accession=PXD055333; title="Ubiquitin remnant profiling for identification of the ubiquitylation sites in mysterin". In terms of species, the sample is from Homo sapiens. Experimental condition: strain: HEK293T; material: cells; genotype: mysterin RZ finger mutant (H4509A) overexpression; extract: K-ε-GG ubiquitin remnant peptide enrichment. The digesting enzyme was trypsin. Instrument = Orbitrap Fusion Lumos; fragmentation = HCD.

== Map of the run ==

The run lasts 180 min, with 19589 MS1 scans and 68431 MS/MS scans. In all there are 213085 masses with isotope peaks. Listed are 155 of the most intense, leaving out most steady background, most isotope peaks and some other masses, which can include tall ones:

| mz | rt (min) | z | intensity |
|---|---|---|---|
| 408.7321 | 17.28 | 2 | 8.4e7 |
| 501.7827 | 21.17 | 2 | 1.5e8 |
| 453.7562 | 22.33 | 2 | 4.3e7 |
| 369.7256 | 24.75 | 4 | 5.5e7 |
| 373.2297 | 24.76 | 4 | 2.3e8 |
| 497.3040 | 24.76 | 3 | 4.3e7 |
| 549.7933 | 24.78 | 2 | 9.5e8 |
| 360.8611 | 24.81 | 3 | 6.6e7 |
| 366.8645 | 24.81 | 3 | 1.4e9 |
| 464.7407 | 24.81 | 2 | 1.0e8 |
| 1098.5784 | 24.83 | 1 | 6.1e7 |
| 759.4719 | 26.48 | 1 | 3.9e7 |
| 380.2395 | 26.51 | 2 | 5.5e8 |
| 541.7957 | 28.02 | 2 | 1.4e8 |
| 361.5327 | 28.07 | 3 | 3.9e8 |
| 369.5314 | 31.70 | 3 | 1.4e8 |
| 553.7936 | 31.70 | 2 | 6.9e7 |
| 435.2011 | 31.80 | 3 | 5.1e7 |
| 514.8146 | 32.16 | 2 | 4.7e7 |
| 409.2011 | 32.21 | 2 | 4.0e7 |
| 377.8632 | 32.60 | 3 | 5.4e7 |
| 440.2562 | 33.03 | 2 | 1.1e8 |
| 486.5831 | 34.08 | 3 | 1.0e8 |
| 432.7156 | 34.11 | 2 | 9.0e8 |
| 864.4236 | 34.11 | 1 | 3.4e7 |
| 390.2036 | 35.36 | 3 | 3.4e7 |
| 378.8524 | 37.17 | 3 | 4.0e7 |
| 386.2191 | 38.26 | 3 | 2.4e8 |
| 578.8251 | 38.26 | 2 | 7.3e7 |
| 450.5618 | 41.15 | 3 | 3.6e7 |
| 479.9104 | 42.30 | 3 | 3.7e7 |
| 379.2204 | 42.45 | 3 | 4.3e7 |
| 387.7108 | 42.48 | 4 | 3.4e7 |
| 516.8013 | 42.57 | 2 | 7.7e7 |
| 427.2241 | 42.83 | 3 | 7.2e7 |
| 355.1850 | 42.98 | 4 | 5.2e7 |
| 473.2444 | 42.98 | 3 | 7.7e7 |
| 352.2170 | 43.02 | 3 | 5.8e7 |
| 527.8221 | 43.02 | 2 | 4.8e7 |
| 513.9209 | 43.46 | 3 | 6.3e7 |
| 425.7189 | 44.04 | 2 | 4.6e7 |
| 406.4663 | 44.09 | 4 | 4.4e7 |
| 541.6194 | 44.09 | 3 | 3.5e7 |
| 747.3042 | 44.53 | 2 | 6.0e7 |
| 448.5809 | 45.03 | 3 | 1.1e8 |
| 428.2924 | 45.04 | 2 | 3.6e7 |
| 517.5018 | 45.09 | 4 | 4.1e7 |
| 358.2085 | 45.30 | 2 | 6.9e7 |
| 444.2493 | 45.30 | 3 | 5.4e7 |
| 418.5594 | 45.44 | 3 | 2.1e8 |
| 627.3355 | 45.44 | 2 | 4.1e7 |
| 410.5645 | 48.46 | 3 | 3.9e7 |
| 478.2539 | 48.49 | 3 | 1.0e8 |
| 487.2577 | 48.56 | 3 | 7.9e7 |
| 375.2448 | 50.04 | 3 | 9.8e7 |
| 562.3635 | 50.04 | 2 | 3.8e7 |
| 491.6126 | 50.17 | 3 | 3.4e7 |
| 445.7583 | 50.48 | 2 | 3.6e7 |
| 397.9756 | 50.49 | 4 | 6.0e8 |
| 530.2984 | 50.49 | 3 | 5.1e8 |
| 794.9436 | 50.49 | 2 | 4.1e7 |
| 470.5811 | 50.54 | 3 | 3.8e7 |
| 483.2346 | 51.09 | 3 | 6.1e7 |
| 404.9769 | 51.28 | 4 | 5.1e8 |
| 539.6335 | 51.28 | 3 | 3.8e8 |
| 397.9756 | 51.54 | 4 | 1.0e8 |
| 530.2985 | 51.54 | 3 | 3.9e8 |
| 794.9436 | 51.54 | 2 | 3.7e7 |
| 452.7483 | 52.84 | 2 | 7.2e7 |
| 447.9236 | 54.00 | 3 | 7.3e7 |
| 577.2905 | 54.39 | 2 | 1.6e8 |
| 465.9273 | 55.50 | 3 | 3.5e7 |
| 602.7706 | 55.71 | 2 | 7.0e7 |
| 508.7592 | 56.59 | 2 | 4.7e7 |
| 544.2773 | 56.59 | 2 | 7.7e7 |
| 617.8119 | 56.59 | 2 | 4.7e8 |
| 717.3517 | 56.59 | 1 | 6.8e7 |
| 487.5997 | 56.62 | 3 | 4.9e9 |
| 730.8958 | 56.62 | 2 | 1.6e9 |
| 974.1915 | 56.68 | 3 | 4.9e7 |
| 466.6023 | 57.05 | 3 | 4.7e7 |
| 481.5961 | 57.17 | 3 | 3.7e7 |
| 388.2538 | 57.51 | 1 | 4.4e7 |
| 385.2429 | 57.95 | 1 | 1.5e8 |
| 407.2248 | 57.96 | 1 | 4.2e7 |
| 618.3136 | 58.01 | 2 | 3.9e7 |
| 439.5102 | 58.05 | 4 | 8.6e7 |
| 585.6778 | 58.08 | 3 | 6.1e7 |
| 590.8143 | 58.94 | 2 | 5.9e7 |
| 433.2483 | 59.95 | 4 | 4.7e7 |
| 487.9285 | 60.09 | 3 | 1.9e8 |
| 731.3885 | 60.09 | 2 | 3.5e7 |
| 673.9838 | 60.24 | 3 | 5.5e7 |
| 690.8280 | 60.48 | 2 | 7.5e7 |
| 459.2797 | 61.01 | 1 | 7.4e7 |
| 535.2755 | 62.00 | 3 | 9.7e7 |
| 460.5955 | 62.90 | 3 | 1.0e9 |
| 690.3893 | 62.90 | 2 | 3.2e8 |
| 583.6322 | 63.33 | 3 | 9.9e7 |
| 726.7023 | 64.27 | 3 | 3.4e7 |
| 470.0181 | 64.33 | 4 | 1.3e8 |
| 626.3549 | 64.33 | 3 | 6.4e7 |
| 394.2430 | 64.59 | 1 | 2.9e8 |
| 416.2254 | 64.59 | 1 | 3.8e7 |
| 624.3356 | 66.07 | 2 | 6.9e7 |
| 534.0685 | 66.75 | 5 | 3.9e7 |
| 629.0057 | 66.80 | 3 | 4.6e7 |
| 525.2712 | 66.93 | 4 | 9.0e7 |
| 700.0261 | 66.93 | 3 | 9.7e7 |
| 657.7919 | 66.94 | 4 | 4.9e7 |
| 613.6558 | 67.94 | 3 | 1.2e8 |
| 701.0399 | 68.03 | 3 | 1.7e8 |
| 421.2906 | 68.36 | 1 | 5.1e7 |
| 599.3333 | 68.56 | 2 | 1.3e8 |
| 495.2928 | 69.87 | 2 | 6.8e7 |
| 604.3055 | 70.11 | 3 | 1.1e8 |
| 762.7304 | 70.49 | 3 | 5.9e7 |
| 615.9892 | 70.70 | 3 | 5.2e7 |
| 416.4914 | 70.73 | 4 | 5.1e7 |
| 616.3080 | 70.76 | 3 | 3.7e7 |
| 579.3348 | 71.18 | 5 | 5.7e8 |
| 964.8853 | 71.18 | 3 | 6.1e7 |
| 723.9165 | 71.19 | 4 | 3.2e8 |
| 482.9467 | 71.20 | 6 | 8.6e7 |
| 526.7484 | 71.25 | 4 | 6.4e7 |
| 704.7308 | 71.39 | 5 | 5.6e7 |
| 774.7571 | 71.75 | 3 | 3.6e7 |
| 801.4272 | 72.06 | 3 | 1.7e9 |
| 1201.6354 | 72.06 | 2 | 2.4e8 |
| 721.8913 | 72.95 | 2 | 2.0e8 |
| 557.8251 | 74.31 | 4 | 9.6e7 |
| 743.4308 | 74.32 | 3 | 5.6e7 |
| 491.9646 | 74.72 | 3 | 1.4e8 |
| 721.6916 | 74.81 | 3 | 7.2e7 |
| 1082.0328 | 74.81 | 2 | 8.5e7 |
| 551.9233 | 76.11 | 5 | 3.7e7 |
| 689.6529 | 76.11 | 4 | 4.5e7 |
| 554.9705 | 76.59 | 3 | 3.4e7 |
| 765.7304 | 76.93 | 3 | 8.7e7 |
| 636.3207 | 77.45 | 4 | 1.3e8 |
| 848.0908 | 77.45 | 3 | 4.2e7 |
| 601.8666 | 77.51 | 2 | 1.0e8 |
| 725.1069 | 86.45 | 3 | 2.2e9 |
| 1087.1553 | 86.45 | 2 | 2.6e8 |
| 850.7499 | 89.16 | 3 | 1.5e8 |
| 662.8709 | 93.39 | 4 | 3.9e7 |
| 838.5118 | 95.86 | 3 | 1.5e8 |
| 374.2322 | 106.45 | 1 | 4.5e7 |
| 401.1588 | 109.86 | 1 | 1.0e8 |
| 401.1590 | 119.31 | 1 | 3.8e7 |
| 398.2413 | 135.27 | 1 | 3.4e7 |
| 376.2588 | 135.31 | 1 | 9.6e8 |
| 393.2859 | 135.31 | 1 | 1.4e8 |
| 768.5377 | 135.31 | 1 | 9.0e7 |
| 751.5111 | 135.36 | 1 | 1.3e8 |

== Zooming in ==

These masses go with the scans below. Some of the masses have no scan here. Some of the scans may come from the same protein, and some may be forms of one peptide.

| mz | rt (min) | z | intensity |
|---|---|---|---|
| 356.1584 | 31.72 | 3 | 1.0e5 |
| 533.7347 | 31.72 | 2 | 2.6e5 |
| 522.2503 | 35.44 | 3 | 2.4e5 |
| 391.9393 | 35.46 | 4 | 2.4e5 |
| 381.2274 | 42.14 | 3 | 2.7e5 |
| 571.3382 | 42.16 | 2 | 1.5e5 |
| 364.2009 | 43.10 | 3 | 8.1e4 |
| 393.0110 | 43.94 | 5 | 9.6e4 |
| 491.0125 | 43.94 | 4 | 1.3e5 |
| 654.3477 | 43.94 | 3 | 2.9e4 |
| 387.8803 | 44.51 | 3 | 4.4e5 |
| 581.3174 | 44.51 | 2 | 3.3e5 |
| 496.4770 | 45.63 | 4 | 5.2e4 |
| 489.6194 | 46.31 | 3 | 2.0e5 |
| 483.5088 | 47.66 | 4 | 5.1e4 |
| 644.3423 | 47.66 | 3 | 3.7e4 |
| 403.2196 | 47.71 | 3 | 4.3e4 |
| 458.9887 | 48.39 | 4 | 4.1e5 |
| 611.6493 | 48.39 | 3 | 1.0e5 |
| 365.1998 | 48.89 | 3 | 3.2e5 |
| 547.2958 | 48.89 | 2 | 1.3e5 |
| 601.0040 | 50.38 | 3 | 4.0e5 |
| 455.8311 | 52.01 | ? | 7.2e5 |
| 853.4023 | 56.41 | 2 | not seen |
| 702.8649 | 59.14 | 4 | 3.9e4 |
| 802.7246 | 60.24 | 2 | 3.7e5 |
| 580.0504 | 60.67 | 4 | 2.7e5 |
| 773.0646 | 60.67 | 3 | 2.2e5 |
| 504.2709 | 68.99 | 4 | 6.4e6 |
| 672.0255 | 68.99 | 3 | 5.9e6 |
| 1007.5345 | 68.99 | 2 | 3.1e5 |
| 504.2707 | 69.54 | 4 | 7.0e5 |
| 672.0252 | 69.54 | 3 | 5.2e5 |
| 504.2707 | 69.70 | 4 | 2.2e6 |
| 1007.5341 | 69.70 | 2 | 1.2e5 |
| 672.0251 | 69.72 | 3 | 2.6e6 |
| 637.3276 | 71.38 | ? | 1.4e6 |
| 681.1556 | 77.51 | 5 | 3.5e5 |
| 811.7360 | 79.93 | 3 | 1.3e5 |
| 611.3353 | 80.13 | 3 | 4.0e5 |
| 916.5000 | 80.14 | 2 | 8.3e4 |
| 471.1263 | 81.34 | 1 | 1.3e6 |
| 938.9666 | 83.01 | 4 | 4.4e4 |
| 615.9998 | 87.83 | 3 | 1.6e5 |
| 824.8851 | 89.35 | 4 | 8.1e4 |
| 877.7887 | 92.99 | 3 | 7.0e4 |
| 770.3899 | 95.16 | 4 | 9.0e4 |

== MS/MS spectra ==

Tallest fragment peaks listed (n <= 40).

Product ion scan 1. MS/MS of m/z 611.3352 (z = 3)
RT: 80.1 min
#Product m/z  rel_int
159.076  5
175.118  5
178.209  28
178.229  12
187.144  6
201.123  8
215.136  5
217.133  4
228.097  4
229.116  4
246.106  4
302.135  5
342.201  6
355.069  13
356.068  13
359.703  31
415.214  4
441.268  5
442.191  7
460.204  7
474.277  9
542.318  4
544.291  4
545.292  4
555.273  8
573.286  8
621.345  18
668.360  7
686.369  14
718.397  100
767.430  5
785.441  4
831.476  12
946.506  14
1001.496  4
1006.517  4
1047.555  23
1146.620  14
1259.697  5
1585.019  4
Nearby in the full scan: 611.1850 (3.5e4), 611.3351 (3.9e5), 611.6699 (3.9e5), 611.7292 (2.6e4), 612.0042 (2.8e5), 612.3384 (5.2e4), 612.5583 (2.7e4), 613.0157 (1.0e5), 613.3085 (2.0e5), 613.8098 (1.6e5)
Leading candidate: TGSVDIIVTDLPFGK(+114.04)R
Conf.: confident, 99%
Other candidates: n/a
From: tRNA (guanine(6)-N(2))-methyltransferase THUMP3 (THUMPD3, Q9BV44)
Peak identities: 718.397 = y5; 359.703 = y5 2+; 1047.555 = y8; 621.345 = y4; 686.369 = b7; 946.506 = y7; 1146.620 = y9; 831.476 = y6; 474.277 = y3; 555.273 = b6-H2O; 573.286 = b6; 201.123 = int(VT); 460.204 = b5; 442.191 = b5-H2O; 668.360 = b7-H2O; 342.201 = int(DII); 159.076 = b2; 1259.697 = y10; 175.118 = y1; 767.430 = b8-H2O; 441.268 = int(VDII); 302.135 = int(SVD); 415.214 = int(SVDI); 545.292 = a6; 228.097 = b3-H2O; 785.441 = b8; 246.106 = b3; 229.116 = int(DI)

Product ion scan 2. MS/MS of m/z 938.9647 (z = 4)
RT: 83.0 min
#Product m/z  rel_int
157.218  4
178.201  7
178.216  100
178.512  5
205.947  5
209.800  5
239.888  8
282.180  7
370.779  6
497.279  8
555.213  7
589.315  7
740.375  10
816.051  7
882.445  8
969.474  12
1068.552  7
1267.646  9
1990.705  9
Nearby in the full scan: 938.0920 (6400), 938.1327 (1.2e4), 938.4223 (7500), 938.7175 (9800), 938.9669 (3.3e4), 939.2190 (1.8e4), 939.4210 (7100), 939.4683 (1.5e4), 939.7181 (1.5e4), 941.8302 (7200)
Leading candidate: YGDLLYK(+114.04)SLVPVPNSSSSSSSSNSLVSAAENPPQR at M+1
Conf.: tentative, 50%
Other candidates: YGDLLYK(+114.04)SLVPVPNSSSSSSSSN(+0.98)SLVSAAENPPQR, doubtful, 5%; YGDLLYK(+114.04)SLVPVPN(+0.98)SSSSSSSSNSLVSAAENPPQR, doubtful, 5%
The extra dalton could be deamidation or an isotope peak.
From: Kelch repeat and BTB domain-containing protein 6 (KBTBD6, Q86V97) (or a close relative), if the peptide is right
Peak identities (top candidate): 969.474 = y9; 740.375 = y6; 882.445 = y8; 497.279 = y4; 1068.552 = y10

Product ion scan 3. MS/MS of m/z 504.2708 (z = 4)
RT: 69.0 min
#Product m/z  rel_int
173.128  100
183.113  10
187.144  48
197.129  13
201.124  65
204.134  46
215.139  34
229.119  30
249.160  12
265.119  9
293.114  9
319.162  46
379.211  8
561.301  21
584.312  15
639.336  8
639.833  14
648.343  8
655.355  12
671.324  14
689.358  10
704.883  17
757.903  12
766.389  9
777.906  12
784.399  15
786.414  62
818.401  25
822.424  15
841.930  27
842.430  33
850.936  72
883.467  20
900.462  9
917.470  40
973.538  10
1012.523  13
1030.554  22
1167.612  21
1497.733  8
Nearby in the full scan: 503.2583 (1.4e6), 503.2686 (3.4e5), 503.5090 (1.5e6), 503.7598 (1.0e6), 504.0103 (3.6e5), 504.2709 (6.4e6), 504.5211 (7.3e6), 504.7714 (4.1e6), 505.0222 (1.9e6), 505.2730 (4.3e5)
Leading candidate: ININESAK(+114.04)IIDLYHEK
Conf.: fairly confident, 90%
Other candidates: n/a
From: Uncharacterized protein KIAA0408 (KIAA0408, Q6ZU52)
Peak identities: 917.470 = y7; 1030.554 = y8; 689.358 = y5

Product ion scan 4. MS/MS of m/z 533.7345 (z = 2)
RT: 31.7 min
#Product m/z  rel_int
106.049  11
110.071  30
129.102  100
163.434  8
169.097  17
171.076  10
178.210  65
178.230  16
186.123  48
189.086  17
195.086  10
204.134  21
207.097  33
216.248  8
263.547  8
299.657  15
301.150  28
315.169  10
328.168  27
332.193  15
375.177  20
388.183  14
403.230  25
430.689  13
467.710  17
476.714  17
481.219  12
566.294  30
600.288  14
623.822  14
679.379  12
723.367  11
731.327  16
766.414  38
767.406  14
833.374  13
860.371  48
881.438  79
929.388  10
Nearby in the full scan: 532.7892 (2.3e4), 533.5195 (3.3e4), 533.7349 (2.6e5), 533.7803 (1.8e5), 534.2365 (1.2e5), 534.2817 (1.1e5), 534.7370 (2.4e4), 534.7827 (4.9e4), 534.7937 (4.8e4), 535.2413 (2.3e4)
Leading candidate: HGYK(+114.04)METS
Conf.: confident, 99%
Other candidates: n/a
From: 26S proteasome complex subunit SEM1 (SEM1, P60896)
Peak identities: 860.371 = b6; 207.097 = y2; 110.071 = imm. H; 189.086 = y2-H2O; 731.327 = b5; 600.288 = b4; 430.689 = b6 2+; 481.219 = b7 2+; 106.049 = y1; 195.086 = b2
Apparently also in the isolation window: GKDSLYAQGK [z=2] - 186.123 = b2; 204.134 = y2; 301.150 = b3; 332.193 = y3; 388.183 = b4; 403.230 = y4; 566.294 = y5; 679.379 = y6; 881.438 = y8

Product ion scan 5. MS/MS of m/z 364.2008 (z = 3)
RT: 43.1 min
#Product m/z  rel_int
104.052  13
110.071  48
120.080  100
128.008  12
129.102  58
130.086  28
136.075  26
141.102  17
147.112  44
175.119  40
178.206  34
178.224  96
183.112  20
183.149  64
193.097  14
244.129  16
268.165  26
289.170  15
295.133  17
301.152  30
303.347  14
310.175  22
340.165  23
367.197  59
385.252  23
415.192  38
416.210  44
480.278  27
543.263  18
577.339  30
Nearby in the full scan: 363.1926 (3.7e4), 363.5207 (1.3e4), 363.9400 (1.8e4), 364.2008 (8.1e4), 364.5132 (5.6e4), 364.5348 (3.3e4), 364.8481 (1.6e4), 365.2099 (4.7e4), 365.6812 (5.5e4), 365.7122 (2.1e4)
Leading candidate: K(+114.04)DGVPIGYK
Conf.: confident, 99%
Other candidates: n/a
From: Peptidyl-prolyl cis-trans isomerase H (PPIH, O43447)
Peak identities: 367.197 = y3; 129.102 = y1-H2O; 416.210 = y8-NH3 2+; 147.112 = y1; 415.192 = b3; 577.339 = y5; 130.086 = y1-NH3; 480.278 = y4; 268.165 = int(PIG); 136.075 = imm. Y; 310.175 = y2; 289.170 = y5 2+

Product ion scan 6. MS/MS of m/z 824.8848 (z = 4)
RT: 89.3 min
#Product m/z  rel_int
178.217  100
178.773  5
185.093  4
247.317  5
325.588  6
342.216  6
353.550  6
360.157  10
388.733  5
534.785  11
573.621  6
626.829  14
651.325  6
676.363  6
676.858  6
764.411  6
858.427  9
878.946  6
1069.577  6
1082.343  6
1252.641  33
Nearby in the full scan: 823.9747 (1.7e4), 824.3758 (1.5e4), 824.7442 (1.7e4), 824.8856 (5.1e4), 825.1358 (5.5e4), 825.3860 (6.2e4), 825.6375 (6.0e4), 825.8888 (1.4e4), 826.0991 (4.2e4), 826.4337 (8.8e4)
Leading candidate: DPFLC(+57.02)C(+57.02)DPYSGDLYK(+114.04)VPSPLTC(+57.02)LAHTR
Conf.: tentative, 60%
Other candidates: n/a
From: Kelch repeat and BTB domain-containing protein 6 (KBTBD6, Q86V97), if the peptide is right
Peak identities: 1252.641 = y11; 626.829 = y11 2+; 534.785 = y9 2+; 360.157 = b3; 858.427 = y7; 676.363 = y12 2+; 185.093 = a2

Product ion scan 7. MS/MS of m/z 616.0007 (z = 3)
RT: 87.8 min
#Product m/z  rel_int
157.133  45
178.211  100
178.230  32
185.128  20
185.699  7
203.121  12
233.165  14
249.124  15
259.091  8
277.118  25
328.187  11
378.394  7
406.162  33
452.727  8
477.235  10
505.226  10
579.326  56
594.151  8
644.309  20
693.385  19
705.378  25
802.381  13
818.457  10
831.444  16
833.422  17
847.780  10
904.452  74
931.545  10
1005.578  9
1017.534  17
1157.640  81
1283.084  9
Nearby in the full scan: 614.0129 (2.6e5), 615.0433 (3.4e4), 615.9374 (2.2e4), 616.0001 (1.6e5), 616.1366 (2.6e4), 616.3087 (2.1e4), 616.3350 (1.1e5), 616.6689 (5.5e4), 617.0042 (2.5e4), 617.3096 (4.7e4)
Leading candidate: ALFEEVPELLTEAEKK
Conf.: fairly confident, 90%
Other candidates: n/a
From: Bifunctional purine biosynthesis protein ATIC (ATIC, P31939)
Peak identities: 1157.640 = y10; 579.326 = y10 2+; 157.133 = a2; 406.162 = int(FEE); 705.378 = y6; 185.128 = b2; 693.385 = y12 2+; 831.444 = y14 2+; 818.457 = y7; 505.226 = int(FEEV); 931.545 = y8

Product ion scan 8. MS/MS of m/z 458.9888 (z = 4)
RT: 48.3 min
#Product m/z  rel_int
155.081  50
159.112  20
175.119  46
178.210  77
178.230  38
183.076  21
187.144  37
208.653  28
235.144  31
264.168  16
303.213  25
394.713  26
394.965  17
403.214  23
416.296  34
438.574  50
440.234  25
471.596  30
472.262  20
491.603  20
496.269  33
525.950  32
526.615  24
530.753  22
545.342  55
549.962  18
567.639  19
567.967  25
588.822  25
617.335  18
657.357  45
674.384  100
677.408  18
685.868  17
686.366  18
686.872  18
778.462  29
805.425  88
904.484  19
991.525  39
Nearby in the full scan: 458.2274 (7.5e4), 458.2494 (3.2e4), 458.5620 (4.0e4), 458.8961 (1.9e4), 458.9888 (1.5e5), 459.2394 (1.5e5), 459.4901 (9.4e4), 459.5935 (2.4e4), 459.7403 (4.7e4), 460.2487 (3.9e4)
Leading candidate: EAYVHK(+114.04)SVMEELKR
Conf.: confident, 99%
Other candidates: n/a
From: Protein mago nashi homolog 2 (MAGOHB, Q96A72) (or a close relative)
Peak identities: 674.384 = y5; 805.425 = y6; 545.342 = y4; 175.119 = y1; 657.357 = y5-NH3; 991.525 = y8; 416.296 = y3; 496.269 = y8 2+; 208.653 = y3 2+; 303.213 = y2; 403.214 = y6 2+; 183.076 = b2-H2O; 904.484 = y7; 617.335 = y9 2+; 686.366 = y10 2+ iso1; 686.872 = y10 2+ iso2; 685.868 = y10 2+; 264.168 = y4-H2O 2+

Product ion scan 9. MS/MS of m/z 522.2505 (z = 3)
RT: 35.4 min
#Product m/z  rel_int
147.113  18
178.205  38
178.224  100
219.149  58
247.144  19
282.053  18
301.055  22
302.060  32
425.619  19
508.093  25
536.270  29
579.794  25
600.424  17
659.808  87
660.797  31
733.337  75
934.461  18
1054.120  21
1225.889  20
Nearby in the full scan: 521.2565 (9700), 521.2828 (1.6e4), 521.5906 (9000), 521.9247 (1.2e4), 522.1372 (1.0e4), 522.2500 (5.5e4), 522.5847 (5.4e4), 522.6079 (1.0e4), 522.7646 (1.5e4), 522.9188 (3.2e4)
Leading candidate: VFC(+57.02)SHC(+57.02)GNK(+114.04)TLK
Conf.: fairly confident, 90%
Other candidates: VFC(+57.02)SHC(+57.02)GNKTLK(+114.04), doubtful, 5%
The site of the modification is ambiguous.
From: RNA-binding protein NOB1 (NOB1, Q9ULX3)
Peak identities (top candidate): 659.808 = y10 2+; 733.337 = y11 2+; 219.149 = a2; 536.270 = y8 2+; 579.794 = y9 2+; 247.144 = b2; 147.113 = y1

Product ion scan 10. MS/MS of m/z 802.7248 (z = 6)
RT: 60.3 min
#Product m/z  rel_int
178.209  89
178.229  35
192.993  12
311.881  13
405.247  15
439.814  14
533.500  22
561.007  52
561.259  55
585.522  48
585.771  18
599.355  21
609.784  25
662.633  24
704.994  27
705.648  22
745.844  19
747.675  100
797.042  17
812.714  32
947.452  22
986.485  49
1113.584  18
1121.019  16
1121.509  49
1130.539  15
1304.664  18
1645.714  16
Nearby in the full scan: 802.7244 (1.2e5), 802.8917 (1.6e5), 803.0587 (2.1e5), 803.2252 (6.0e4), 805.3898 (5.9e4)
Leading candidate: none found

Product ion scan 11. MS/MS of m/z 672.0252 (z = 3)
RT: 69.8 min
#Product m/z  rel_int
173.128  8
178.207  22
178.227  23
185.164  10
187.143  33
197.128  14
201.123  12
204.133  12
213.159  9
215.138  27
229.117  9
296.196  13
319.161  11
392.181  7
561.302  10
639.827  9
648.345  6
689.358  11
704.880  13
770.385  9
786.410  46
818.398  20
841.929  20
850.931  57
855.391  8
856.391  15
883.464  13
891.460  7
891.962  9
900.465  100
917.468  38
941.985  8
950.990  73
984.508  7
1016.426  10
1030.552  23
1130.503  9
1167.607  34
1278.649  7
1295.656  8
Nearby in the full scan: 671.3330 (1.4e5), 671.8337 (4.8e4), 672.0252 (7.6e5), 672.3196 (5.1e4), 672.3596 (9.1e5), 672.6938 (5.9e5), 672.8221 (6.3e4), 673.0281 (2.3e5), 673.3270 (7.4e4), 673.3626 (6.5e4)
The same neutral mass as scan 3, in a different charge state. Recurring here: that scan's y5, y7 and y8.
Leading candidate: ININESAK(+114.04)IIDLYHEK
Conf.: fairly confident, 90%
Other candidates: n/a
From: Uncharacterized protein KIAA0408 (KIAA0408, Q6ZU52)
Peak identities: 950.990 = y15 2+; 917.468 = y7; 1030.552 = y8; 689.358 = y5; 941.985 = y15-H2O 2+; 392.181 = int(DLY); 984.508 = b8

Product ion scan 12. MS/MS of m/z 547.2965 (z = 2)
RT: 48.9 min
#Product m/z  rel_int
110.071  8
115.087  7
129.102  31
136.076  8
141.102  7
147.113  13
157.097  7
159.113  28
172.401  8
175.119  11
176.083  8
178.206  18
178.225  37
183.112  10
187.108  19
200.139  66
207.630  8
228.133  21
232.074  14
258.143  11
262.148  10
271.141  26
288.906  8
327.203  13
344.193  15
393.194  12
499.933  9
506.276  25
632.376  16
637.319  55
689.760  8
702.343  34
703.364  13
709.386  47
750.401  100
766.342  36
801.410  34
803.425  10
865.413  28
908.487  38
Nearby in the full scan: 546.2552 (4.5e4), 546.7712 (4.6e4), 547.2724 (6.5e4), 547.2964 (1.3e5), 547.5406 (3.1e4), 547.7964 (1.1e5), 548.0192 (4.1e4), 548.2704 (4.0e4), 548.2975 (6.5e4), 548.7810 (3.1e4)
Leading candidate: TK(+114.04)LMLMSR
Conf.: confident, 99%
Other candidates: n/a
From: RNA-binding protein FXR1 (FXR1, P51114)
Peak identities: 750.401 = y6; 637.319 = y5; 506.276 = y4; 344.193 = b2; 393.194 = y3; 175.119 = y1; 262.148 = y2

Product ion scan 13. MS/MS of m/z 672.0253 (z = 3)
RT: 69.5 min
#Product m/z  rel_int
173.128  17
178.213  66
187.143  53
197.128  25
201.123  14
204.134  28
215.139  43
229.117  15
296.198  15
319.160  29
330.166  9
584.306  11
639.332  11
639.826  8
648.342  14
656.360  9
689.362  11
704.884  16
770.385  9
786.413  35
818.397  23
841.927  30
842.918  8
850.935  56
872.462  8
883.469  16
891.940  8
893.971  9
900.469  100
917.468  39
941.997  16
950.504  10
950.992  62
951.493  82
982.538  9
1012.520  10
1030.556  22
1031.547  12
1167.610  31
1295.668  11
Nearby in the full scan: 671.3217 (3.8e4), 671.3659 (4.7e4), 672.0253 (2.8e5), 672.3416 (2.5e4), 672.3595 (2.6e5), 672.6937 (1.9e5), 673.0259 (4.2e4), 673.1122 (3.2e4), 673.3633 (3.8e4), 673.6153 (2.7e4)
The same neutral mass as scan 3, in a different charge state. Recurring here: that scan's y5, y7 and y8.
Leading candidate: ININESAK(+114.04)IIDLYHEK
Conf.: fairly confident, 90%
Other candidates: n/a
From: Uncharacterized protein KIAA0408 (KIAA0408, Q6ZU52)
Peak identities: 951.493 = y15 2+ iso1; 950.992 = y15 2+; 917.468 = y7; 1030.556 = y8; 584.306 = b5; 689.362 = y5; 893.971 = y14 2+

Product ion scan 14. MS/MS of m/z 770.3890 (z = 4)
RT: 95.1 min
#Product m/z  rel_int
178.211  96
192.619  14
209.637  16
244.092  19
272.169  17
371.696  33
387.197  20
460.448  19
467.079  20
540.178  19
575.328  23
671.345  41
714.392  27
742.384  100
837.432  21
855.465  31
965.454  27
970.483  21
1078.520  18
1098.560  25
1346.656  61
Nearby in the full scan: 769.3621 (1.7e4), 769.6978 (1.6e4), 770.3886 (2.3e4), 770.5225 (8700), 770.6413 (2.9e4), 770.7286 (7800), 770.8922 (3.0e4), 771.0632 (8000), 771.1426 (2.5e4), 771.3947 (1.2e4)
Leading candidate: RAEISNAIDQYVTGTIGEDEDLIK(+114.04)WK
Conf.: fairly confident, 90%
Other candidates: n/a
From: Bifunctional purine biosynthesis protein ATIC (ATIC, P31939)
Peak identities: 742.384 = b7; 1346.656 = y10; 671.345 = b6; 371.696 = b7 2+; 855.465 = b8; 714.392 = a7; 1098.560 = b10; 575.328 = y3; 970.483 = b9; 244.092 = int(DQ)

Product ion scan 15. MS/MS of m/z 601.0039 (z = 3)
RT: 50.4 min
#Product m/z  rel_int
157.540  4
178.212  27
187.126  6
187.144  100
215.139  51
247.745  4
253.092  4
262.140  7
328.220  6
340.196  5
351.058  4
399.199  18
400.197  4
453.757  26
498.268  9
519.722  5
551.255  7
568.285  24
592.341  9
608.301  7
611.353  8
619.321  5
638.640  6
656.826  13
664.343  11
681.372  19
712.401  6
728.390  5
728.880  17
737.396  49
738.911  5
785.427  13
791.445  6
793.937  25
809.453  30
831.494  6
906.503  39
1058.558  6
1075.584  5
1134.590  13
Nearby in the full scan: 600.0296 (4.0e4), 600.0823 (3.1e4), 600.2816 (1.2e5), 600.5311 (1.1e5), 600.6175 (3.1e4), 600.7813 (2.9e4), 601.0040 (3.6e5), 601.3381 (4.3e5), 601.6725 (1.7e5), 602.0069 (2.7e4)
Leading candidate: TILPK(+114.04)NNPPTIVHDK
Conf.: confident, 99%
Other candidates: n/a
From: Target of Myb1 membrane trafficking protein (TOM1, O60784)
Peak identities: 187.144 = a2; 215.139 = b2; 737.396 = y12 2+; 906.503 = y8; 809.453 = y7; 453.757 = y8 2+; 793.937 = y13 2+; 568.285 = int(PK(+114.04)NN); 399.199 = y3; 728.880 = y12-NH3 2+; 785.427 = y13-NH3 2+; 1134.590 = y10; 498.268 = y4; 611.353 = y5; 262.140 = y2; 328.220 = b3; 712.401 = y6; 791.445 = y7-H2O; 728.390 = y12-H2O 2+; 340.196 = int(PK(+114.04)); 253.092 = int(HD)

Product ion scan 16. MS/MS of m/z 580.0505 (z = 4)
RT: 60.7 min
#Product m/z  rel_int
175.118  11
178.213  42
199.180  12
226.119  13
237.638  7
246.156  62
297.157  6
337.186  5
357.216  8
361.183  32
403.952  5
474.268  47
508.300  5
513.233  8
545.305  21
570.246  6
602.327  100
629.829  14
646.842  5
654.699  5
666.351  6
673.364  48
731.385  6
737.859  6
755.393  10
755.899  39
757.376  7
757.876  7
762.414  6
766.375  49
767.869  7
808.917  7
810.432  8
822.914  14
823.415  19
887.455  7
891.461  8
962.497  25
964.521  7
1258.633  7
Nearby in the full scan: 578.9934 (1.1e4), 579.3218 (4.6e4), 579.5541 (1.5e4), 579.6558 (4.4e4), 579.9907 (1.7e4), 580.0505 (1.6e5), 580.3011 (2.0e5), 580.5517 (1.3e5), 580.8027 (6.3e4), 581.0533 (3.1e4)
Leading candidate: KEVK(+114.04)YEAPQATDGLAGALDAR
Conf.: leaning, 65%
Other candidates: K(+114.04)EVKYEAPQATDGLAGALDAR, doubtful, 35%
The site of the modification is ambiguous.
From: Target of Myb1 membrane trafficking protein (TOM1, O60784)
Peak identities (top candidate): 602.327 = y6; 246.156 = y2; 766.375 = b13 2+; 673.364 = y7; 474.268 = y4; 361.183 = y3; 962.497 = b7; 545.305 = y5; 823.415 = b14 2+ iso1; 822.914 = b14 2+; 629.829 = b10 2+; 226.119 = int(PQ); 175.118 = y1; 357.216 = b3; 891.461 = b6; 513.233 = int(PQATD); 757.876 = b13-H2O 2+ iso1; 1258.633 = b10; 757.376 = b13-H2O 2+; 237.638 = y4 2+; 737.859 = b12 2+; 762.414 = b5; 297.157 = int(APQ); 337.186 = y7 2+

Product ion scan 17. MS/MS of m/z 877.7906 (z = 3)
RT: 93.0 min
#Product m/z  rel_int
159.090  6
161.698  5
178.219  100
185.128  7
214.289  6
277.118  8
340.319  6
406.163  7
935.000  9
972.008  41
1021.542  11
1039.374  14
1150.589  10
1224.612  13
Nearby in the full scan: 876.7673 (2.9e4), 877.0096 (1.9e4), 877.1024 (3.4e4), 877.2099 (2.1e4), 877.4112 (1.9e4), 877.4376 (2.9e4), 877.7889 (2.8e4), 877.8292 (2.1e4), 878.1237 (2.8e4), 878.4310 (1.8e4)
Leading candidate: ALFEEVPELLTEAEK(+114.04)KEWVEK
Conf.: doubtful, 30%
Other candidates: ALFEEVPELLTEAEKK(+114.04)EWVEK, doubtful, 30%
The site of the modification is ambiguous.
From: Bifunctional purine biosynthesis protein ATIC (ATIC, P31939), if the peptide is right
Peak identities (top candidate): 972.008 = y15 2+; 1021.542 = y16 2+; 1150.589 = y18 2+; 406.163 = int(FEE); 185.128 = b2; 159.090 = imm. W

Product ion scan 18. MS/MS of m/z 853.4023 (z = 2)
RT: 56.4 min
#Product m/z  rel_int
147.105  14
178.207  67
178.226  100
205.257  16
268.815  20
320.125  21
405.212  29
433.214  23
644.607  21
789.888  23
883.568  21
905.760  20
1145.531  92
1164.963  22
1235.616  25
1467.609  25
Leading candidate: DFGIQPVEDK(+114.04)GAC(+57.02)R
Conf.: tentative, 60%
Other candidates: n/a
From: Ataxin-7-like protein 3B (ATXN7L3B, Q96GX2), if the peptide is right
Peak identities: 1145.531 = y9; 405.212 = a4; 433.214 = b4; 320.125 = b3

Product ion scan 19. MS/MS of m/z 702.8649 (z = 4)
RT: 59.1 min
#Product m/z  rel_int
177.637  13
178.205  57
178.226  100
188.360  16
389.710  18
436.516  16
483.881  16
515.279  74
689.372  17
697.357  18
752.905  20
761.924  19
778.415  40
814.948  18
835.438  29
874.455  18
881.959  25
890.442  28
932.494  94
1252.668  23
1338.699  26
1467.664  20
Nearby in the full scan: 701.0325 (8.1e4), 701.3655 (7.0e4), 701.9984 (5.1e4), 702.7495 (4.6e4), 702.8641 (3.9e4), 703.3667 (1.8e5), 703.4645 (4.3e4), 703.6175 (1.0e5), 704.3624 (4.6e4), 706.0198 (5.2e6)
Leading candidate: AK(+114.04)AADRLPNLSSPSAEGPPGPPSGPAPR
Conf.: tentative, 60%
Other candidates: n/a
From: Target of Myb1 membrane trafficking protein (TOM1, O60784), if the peptide is right
Peak identities: 932.494 = y10; 515.279 = y11 2+; 778.415 = y8; 835.438 = y9; 890.442 = b17 2+; 1338.699 = b12; 752.905 = b14-H2O 2+; 389.710 = y8 2+

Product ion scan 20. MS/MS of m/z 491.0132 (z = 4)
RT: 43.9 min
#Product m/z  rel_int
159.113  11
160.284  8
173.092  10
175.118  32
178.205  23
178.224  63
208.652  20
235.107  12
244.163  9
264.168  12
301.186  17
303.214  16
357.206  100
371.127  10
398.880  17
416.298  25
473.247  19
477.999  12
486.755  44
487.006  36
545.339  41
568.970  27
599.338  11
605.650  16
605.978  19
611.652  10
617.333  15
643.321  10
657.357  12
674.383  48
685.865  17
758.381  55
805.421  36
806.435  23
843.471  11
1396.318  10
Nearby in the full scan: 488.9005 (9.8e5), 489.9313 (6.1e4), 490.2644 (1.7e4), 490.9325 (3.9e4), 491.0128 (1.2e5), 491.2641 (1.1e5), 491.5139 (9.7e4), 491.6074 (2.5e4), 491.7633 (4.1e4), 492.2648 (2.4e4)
Against scan 8, the neutral mass is about 128.10 Da heavier. The peaks in common include that scan's y2, y3, y3 2+, y4, y5, y6, y9 2+ and y10 2+.
Leading candidate: KEAYVHK(+114.04)SVMEELKR
Conf.: confident, 98%
Other candidates: n/a
From: Protein mago nashi homolog 2 (MAGOHB, Q96A72) (or a close relative)
Peak identities: 674.383 = y5; 486.755 = p-NH3 4+; 545.339 = y4; 487.006 = p-NH3 4+ iso1; 805.421 = y6; 175.118 = y1; 416.298 = y3; 208.652 = y3 2+; 685.865 = y10 2+; 301.186 = a3; 303.214 = y2; 617.333 = y9 2+; 235.107 = int(AY); 657.357 = y5-NH3; 264.168 = y4-H2O 2+; 611.652 = y14 3+

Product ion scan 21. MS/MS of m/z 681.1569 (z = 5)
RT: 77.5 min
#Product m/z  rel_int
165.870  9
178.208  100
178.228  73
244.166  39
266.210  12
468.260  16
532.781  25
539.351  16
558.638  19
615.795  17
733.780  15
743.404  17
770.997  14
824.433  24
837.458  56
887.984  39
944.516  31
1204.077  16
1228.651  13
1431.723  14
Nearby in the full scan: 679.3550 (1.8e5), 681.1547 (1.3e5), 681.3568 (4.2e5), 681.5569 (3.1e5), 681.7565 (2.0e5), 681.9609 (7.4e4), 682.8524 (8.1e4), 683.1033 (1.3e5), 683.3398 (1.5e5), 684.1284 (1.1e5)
Leading candidate: GNPK(+114.04)QVQEYQDLLTPVLHHTTEGYPVVPK
Conf.: tentative, 60%
Other candidates: n/a
From: Phosphorylase b kinase regulatory subunit beta (PHKB, Q93100), if the peptide is right
Peak identities: 837.458 = y15 2+; 244.166 = y2; 887.984 = y16 2+; 944.516 = y17 2+; 558.638 = y15 3+; 539.351 = y5

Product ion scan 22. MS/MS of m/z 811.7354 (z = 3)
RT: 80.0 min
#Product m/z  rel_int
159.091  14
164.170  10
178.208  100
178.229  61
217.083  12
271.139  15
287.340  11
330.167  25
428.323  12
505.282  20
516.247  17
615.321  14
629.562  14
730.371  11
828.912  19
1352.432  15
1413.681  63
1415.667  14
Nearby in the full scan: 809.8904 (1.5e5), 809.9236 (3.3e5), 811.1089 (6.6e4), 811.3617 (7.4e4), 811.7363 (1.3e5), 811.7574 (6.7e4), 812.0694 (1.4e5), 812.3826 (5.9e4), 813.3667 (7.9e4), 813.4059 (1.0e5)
Leading candidate: TDLWVYK(+114.04)PAQNSWQQLADR
Conf.: fairly confident, 90%
Other candidates: n/a
From: Kelch repeat and BTB domain-containing protein 6 (KBTBD6, Q86V97)
Peak identities: 1413.681 = y12; 330.167 = b3; 505.282 = int(VYK(+114.04)); 516.247 = b4; 159.091 = imm. W; 615.321 = b5; 217.083 = b2; 730.371 = y6

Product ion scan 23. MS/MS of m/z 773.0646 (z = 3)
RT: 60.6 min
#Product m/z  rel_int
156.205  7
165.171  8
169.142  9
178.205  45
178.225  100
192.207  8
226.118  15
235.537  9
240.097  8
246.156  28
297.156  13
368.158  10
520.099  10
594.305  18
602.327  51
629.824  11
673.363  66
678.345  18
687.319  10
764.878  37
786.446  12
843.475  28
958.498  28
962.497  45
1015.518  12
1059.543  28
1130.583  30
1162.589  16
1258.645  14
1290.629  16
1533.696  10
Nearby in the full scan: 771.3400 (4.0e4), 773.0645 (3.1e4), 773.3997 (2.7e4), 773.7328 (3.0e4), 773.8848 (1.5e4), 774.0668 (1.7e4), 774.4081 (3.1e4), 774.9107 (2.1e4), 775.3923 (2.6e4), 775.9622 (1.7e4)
Leading candidate: K(+114.04)EVKYEAPQATDGLAGALDAR
Conf.: tentative, 55%
Other candidates: KEVK(+114.04)YEAPQATDGLAGALDAR, tentative, 40%
The site of the modification is ambiguous.
From: Target of Myb1 membrane trafficking protein (TOM1, O60784)
Peak identities (top candidate): 673.363 = y7; 602.327 = y6; 962.497 = b7; 1130.583 = y12; 1059.543 = b8; 843.475 = y9; 246.156 = y2; 958.498 = y10; 678.345 = y14 2+; 594.305 = b9 2+; 226.118 = int(PQ); 1258.645 = b10; 297.156 = int(APQ); 786.446 = y8; 629.824 = b10 2+

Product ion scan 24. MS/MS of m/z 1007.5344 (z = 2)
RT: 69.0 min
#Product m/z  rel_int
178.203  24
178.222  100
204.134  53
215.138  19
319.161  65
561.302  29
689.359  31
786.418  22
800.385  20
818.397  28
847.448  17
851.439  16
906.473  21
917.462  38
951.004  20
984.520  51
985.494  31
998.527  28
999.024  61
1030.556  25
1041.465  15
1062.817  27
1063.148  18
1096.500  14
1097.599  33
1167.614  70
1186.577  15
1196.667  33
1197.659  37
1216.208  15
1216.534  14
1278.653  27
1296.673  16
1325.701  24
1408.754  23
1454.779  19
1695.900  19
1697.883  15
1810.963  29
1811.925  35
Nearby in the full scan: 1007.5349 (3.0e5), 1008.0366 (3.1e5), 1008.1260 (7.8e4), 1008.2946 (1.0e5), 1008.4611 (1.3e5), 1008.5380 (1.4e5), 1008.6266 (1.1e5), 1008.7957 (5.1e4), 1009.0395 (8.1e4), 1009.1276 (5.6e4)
Same neutral mass as scan 3, at another charge and at about the same time. Recurring here: scan 3's y5, y7 and y8.
Leading candidate: ININESAK(+114.04)IIDLYHEK
Conf.: fairly confident, 90%
Other candidates: n/a
From: Uncharacterized protein KIAA0408 (KIAA0408, Q6ZU52)
Peak identities: 999.024 = p-NH3 2+; 984.520 = b8; 917.462 = y7; 1097.599 = b9; 689.359 = y5; 998.527 = p-H2O 2+; 1030.556 = y8; 1325.701 = b11; 951.004 = y15 2+

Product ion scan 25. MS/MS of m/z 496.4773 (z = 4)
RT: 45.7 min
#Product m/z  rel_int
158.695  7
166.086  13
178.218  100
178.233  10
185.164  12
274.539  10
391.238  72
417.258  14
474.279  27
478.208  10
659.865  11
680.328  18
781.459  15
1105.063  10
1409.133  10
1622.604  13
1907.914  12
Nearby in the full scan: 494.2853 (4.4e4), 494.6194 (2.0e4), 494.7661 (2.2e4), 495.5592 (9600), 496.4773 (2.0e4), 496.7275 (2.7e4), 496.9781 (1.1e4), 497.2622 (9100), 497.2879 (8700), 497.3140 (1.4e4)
Leading candidate: (-17.03)-QDDM(+15.99)TSFYNTPPLGK(+114.04)R
Conf.: tentative, 60%
Other candidates: n/a
From: Phosphorylase b kinase regulatory subunit beta (PHKB, Q93100), if the peptide is right
Peak identities: 391.238 = y6 2+; 474.279 = y3; 781.459 = y6; 417.258 = y2

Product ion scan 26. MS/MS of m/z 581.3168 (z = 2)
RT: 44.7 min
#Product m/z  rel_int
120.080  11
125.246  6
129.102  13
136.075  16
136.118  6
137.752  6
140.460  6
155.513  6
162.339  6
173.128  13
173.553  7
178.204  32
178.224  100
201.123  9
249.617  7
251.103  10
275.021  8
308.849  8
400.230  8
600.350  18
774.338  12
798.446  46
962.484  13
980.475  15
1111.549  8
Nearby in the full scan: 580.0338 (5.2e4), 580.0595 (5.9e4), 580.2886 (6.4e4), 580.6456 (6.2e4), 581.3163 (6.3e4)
Leading candidate: YSLPTPK(+114.04)GGK
Conf.: fairly confident, 90%
Other candidates: n/a
From: RNA-binding protein NOB1 (NOB1, Q9ULX3)
Peak identities: 798.446 = y7; 600.350 = y5; 136.075 = imm. Y; 129.102 = y1-H2O; 251.103 = b2

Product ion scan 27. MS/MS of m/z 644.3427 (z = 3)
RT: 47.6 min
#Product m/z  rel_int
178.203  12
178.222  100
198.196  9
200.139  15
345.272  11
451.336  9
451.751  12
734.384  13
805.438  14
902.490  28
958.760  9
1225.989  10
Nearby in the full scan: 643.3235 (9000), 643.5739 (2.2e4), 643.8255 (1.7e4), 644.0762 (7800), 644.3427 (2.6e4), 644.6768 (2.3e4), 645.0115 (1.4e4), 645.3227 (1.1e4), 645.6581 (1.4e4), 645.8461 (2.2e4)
Leading candidate: NISGK(+114.04)QSSLPAMSK(+114.04)VR
Conf.: doubtful, 35%
Other candidates: n/a
From: Protein wntless homolog (WLS, Q5T9L3), if the peptide is right
Peak identities: 902.490 = y7; 200.139 = a2; 805.438 = y6; 734.384 = y5; 451.751 = y7 2+

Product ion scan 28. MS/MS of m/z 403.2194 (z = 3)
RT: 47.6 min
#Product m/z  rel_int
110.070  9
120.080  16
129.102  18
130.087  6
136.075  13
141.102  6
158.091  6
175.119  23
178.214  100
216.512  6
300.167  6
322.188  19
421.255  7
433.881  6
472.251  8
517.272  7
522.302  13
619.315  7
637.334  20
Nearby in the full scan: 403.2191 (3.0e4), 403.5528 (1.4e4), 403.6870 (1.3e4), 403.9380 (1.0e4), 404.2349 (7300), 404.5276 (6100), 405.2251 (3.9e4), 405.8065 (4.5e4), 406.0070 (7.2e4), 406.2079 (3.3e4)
Leading candidate: GK(+114.04)TAVDTVFR
Conf.: confident, 99%
Other candidates: n/a
From: Kelch-like protein 9 (KLHL9, Q9P2J3) (or a close relative)
Peak identities: 175.119 = y1; 637.334 = y5; 322.188 = y2; 120.080 = imm. F; 522.302 = y4; 472.251 = b4; 619.315 = y5-H2O; 421.255 = y3; 517.272 = b9 2+; 300.167 = b2; 158.091 = y1-NH3

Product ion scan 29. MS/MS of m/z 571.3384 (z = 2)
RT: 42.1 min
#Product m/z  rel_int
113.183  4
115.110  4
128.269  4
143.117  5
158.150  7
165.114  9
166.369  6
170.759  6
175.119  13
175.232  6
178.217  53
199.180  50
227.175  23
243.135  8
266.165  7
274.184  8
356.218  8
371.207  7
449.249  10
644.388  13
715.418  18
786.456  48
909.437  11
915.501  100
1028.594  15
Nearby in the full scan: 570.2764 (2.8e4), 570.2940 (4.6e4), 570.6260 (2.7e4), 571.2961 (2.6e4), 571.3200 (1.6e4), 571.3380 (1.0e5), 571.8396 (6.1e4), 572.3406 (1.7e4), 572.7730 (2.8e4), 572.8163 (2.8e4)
Leading candidate: ILEAAK(+114.04)QVR
Conf.: confident, 99%
Other candidates: n/a
From: Protein SAAL1 (SAAL1, Q96ER3)
Peak identities: 915.501 = y7; 199.180 = a2; 786.456 = y6; 227.175 = b2; 715.418 = y5; 1028.594 = y8; 175.119 = y1; 644.388 = y4; 449.249 = y7-H2O 2+; 274.184 = y2; 356.218 = b3; 243.135 = int(LE)

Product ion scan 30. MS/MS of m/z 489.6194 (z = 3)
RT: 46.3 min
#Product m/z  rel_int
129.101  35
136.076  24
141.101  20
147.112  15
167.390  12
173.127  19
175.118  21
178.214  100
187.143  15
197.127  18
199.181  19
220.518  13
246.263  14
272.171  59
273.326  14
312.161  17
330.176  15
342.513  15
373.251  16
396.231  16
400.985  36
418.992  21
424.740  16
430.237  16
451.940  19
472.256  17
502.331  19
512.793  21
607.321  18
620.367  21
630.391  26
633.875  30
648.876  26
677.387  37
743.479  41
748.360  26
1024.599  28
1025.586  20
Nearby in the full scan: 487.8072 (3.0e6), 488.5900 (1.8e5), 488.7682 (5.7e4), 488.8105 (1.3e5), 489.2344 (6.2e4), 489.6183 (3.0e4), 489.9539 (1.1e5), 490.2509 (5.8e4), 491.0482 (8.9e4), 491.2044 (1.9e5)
Leading candidate: LSK(+114.04)SGHIQTLLR
Conf.: confident, 99%
Other candidates: n/a
From: Transmembrane emp24 domain-containing protein 5 (TMED5, Q9Y3A6)
Peak identities: 743.479 = y6; 677.387 = y11 2+; 633.875 = y10 2+; 1024.599 = y9; 630.391 = y5; 175.118 = y1; 512.793 = y9 2+; 173.127 = a2; 502.331 = y4

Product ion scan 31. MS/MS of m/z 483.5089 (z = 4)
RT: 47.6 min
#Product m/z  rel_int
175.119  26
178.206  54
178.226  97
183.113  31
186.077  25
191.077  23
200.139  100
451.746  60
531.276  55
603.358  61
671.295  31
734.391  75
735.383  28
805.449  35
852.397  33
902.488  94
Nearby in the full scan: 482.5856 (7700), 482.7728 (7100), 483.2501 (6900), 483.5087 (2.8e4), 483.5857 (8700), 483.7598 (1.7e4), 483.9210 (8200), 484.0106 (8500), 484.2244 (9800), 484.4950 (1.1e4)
Leading candidate: NISGK(+114.04)QSSLPAMSK(+114.04)VR
Conf.: doubtful, 35%
Other candidates: n/a
From: Protein wntless homolog (WLS, Q5T9L3), if the peptide is right
Peak identities: 200.139 = a2; 902.488 = y7; 734.391 = y5; 603.358 = y4; 451.746 = y7 2+; 175.119 = y1

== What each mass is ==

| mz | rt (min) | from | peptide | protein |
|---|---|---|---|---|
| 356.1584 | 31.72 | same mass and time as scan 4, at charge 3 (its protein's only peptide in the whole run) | HGYK(+114.04)METS | SEM1 (rests on one peptide) |
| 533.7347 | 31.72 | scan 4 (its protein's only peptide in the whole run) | HGYK(+114.04)METS | SEM1 (rests on one peptide) |
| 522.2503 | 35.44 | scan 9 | VFC(+57.02)SHC(+57.02)GNK(+114.04)TLK (site uncertain) | NOB1 |
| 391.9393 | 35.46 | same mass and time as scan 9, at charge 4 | VFC(+57.02)SHC(+57.02)GNK(+114.04)TLK (site uncertain) | NOB1 |
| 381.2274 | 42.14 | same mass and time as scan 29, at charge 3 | ILEAAK(+114.04)QVR | SAAL1 |
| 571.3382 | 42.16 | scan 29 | ILEAAK(+114.04)QVR | SAAL1 |
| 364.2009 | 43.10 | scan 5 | K(+114.04)DGVPIGYK | PPIH |
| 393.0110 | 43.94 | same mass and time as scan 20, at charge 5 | KEAYVHK(+114.04)SVMEELKR | MAGOHB (or a close relative) |
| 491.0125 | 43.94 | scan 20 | KEAYVHK(+114.04)SVMEELKR | MAGOHB (or a close relative) |
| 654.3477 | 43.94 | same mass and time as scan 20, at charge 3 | KEAYVHK(+114.04)SVMEELKR | MAGOHB (or a close relative) |
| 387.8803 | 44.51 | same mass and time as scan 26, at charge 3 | YSLPTPK(+114.04)GGK | NOB1 |
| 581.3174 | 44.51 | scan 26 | YSLPTPK(+114.04)GGK | NOB1 |
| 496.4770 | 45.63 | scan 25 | (-17.03)-QDDM(+15.99)TSFYNTPPLGK(+114.04)R (uncertain) | PHKB, if the peptide is right |
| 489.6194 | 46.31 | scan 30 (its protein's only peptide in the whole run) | LSK(+114.04)SGHIQTLLR | TMED5 (rests on one peptide) |
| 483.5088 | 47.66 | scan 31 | NISGK(+114.04)QSSLPAMSK(+114.04)VR (only a guess) | WLS, if the peptide is right |
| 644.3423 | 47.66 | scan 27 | NISGK(+114.04)QSSLPAMSK(+114.04)VR (only a guess) | WLS, if the peptide is right |
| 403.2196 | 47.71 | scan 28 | GK(+114.04)TAVDTVFR | KLHL9 (or a close relative) |
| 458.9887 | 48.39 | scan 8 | EAYVHK(+114.04)SVMEELKR | MAGOHB (or a close relative) |
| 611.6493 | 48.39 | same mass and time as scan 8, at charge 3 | EAYVHK(+114.04)SVMEELKR | MAGOHB (or a close relative) |
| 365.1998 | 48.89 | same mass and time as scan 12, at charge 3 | TK(+114.04)LMLMSR | FXR1 |
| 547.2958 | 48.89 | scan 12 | TK(+114.04)LMLMSR | FXR1 |
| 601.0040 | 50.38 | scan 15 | TILPK(+114.04)NNPPTIVHDK | TOM1 |
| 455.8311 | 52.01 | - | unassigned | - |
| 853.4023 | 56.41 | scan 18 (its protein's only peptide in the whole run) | DFGIQPVEDK(+114.04)GAC(+57.02)R (uncertain) | ATXN7L3B, if the peptide is right (rests on one peptide) |
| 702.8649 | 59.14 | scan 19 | AK(+114.04)AADRLPNLSSPSAEGPPGPPSGPAPR (uncertain) | TOM1, if the peptide is right |
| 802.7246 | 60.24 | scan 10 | unassigned | - |
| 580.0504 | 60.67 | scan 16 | KEVK(+114.04)YEAPQATDGLAGALDAR (site uncertain) | TOM1 |
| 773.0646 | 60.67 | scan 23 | K(+114.04)EVKYEAPQATDGLAGALDAR (site uncertain) | TOM1 |
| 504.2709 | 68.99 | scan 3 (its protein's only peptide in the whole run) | ININESAK(+114.04)IIDLYHEK | KIAA0408 (rests on one peptide) |
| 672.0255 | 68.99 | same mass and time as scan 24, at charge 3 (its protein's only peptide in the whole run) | ININESAK(+114.04)IIDLYHEK | KIAA0408 (rests on one peptide) |
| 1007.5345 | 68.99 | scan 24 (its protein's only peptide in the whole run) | ININESAK(+114.04)IIDLYHEK | KIAA0408 (rests on one peptide) |
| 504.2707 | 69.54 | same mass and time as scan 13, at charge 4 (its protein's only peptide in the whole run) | ININESAK(+114.04)IIDLYHEK | KIAA0408 (rests on one peptide) |
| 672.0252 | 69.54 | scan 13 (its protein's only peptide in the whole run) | ININESAK(+114.04)IIDLYHEK | KIAA0408 (rests on one peptide) |
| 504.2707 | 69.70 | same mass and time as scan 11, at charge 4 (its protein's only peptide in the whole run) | ININESAK(+114.04)IIDLYHEK | KIAA0408 (rests on one peptide) |
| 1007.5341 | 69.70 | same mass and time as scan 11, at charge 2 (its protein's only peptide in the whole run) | ININESAK(+114.04)IIDLYHEK | KIAA0408 (rests on one peptide) |
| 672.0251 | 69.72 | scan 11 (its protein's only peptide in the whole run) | ININESAK(+114.04)IIDLYHEK | KIAA0408 (rests on one peptide) |
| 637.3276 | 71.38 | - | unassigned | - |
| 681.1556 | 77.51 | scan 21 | GNPK(+114.04)QVQEYQDLLTPVLHHTTEGYPVVPK (uncertain) | PHKB, if the peptide is right |
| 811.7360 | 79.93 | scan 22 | TDLWVYK(+114.04)PAQNSWQQLADR | KBTBD6 |
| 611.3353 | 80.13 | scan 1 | TGSVDIIVTDLPFGK(+114.04)R | THUMPD3 |
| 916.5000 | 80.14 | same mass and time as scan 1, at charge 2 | TGSVDIIVTDLPFGK(+114.04)R | THUMPD3 |
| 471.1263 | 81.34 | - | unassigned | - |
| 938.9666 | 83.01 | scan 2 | YGDLLYK(+114.04)SLVPVPNSSSSSSSSNSLVSAAENPPQR at M+1 (only a guess) | KBTBD6 (or a close relative), if the peptide is right |
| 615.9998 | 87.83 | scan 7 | ALFEEVPELLTEAEKK | ATIC |
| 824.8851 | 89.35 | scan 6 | DPFLC(+57.02)C(+57.02)DPYSGDLYK(+114.04)VPSPLTC(+57.02)LAHTR (uncertain) | KBTBD6, if the peptide is right |
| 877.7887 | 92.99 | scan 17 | ALFEEVPELLTEAEK(+114.04)KEWVEK (only a guess) | ATIC, if the peptide is right |
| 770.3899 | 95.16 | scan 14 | RAEISNAIDQYVTGTIGEDEDLIK(+114.04)WK | ATIC |

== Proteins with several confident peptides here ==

- Scans 7 and 14: 2 peptides of Bifunctional purine biosynthesis protein ATIC (ATIC, P31939). These scans cover residues 484-525 of its 592 residues. Scan 17 may belong here too.
- Scans 8 and 20: 2 peptides of Protein mago nashi homolog 2 (MAGOHB, Q96A72). These scans cover residues 50-64 of its 148 residues. Each could also come from a close relative.
- Scans 9 and 26: 2 peptides of RNA-binding protein NOB1 (NOB1, Q9ULX3). These scans cover residues 283-294 and 324-333 of its 412 residues.
- Scans 15, 16 and 23: 2 peptides of Target of Myb1 membrane trafficking protein (TOM1, O60784). These scans cover residues 102-116 and 382-402 of its 492 residues. Scan 19 may belong here too.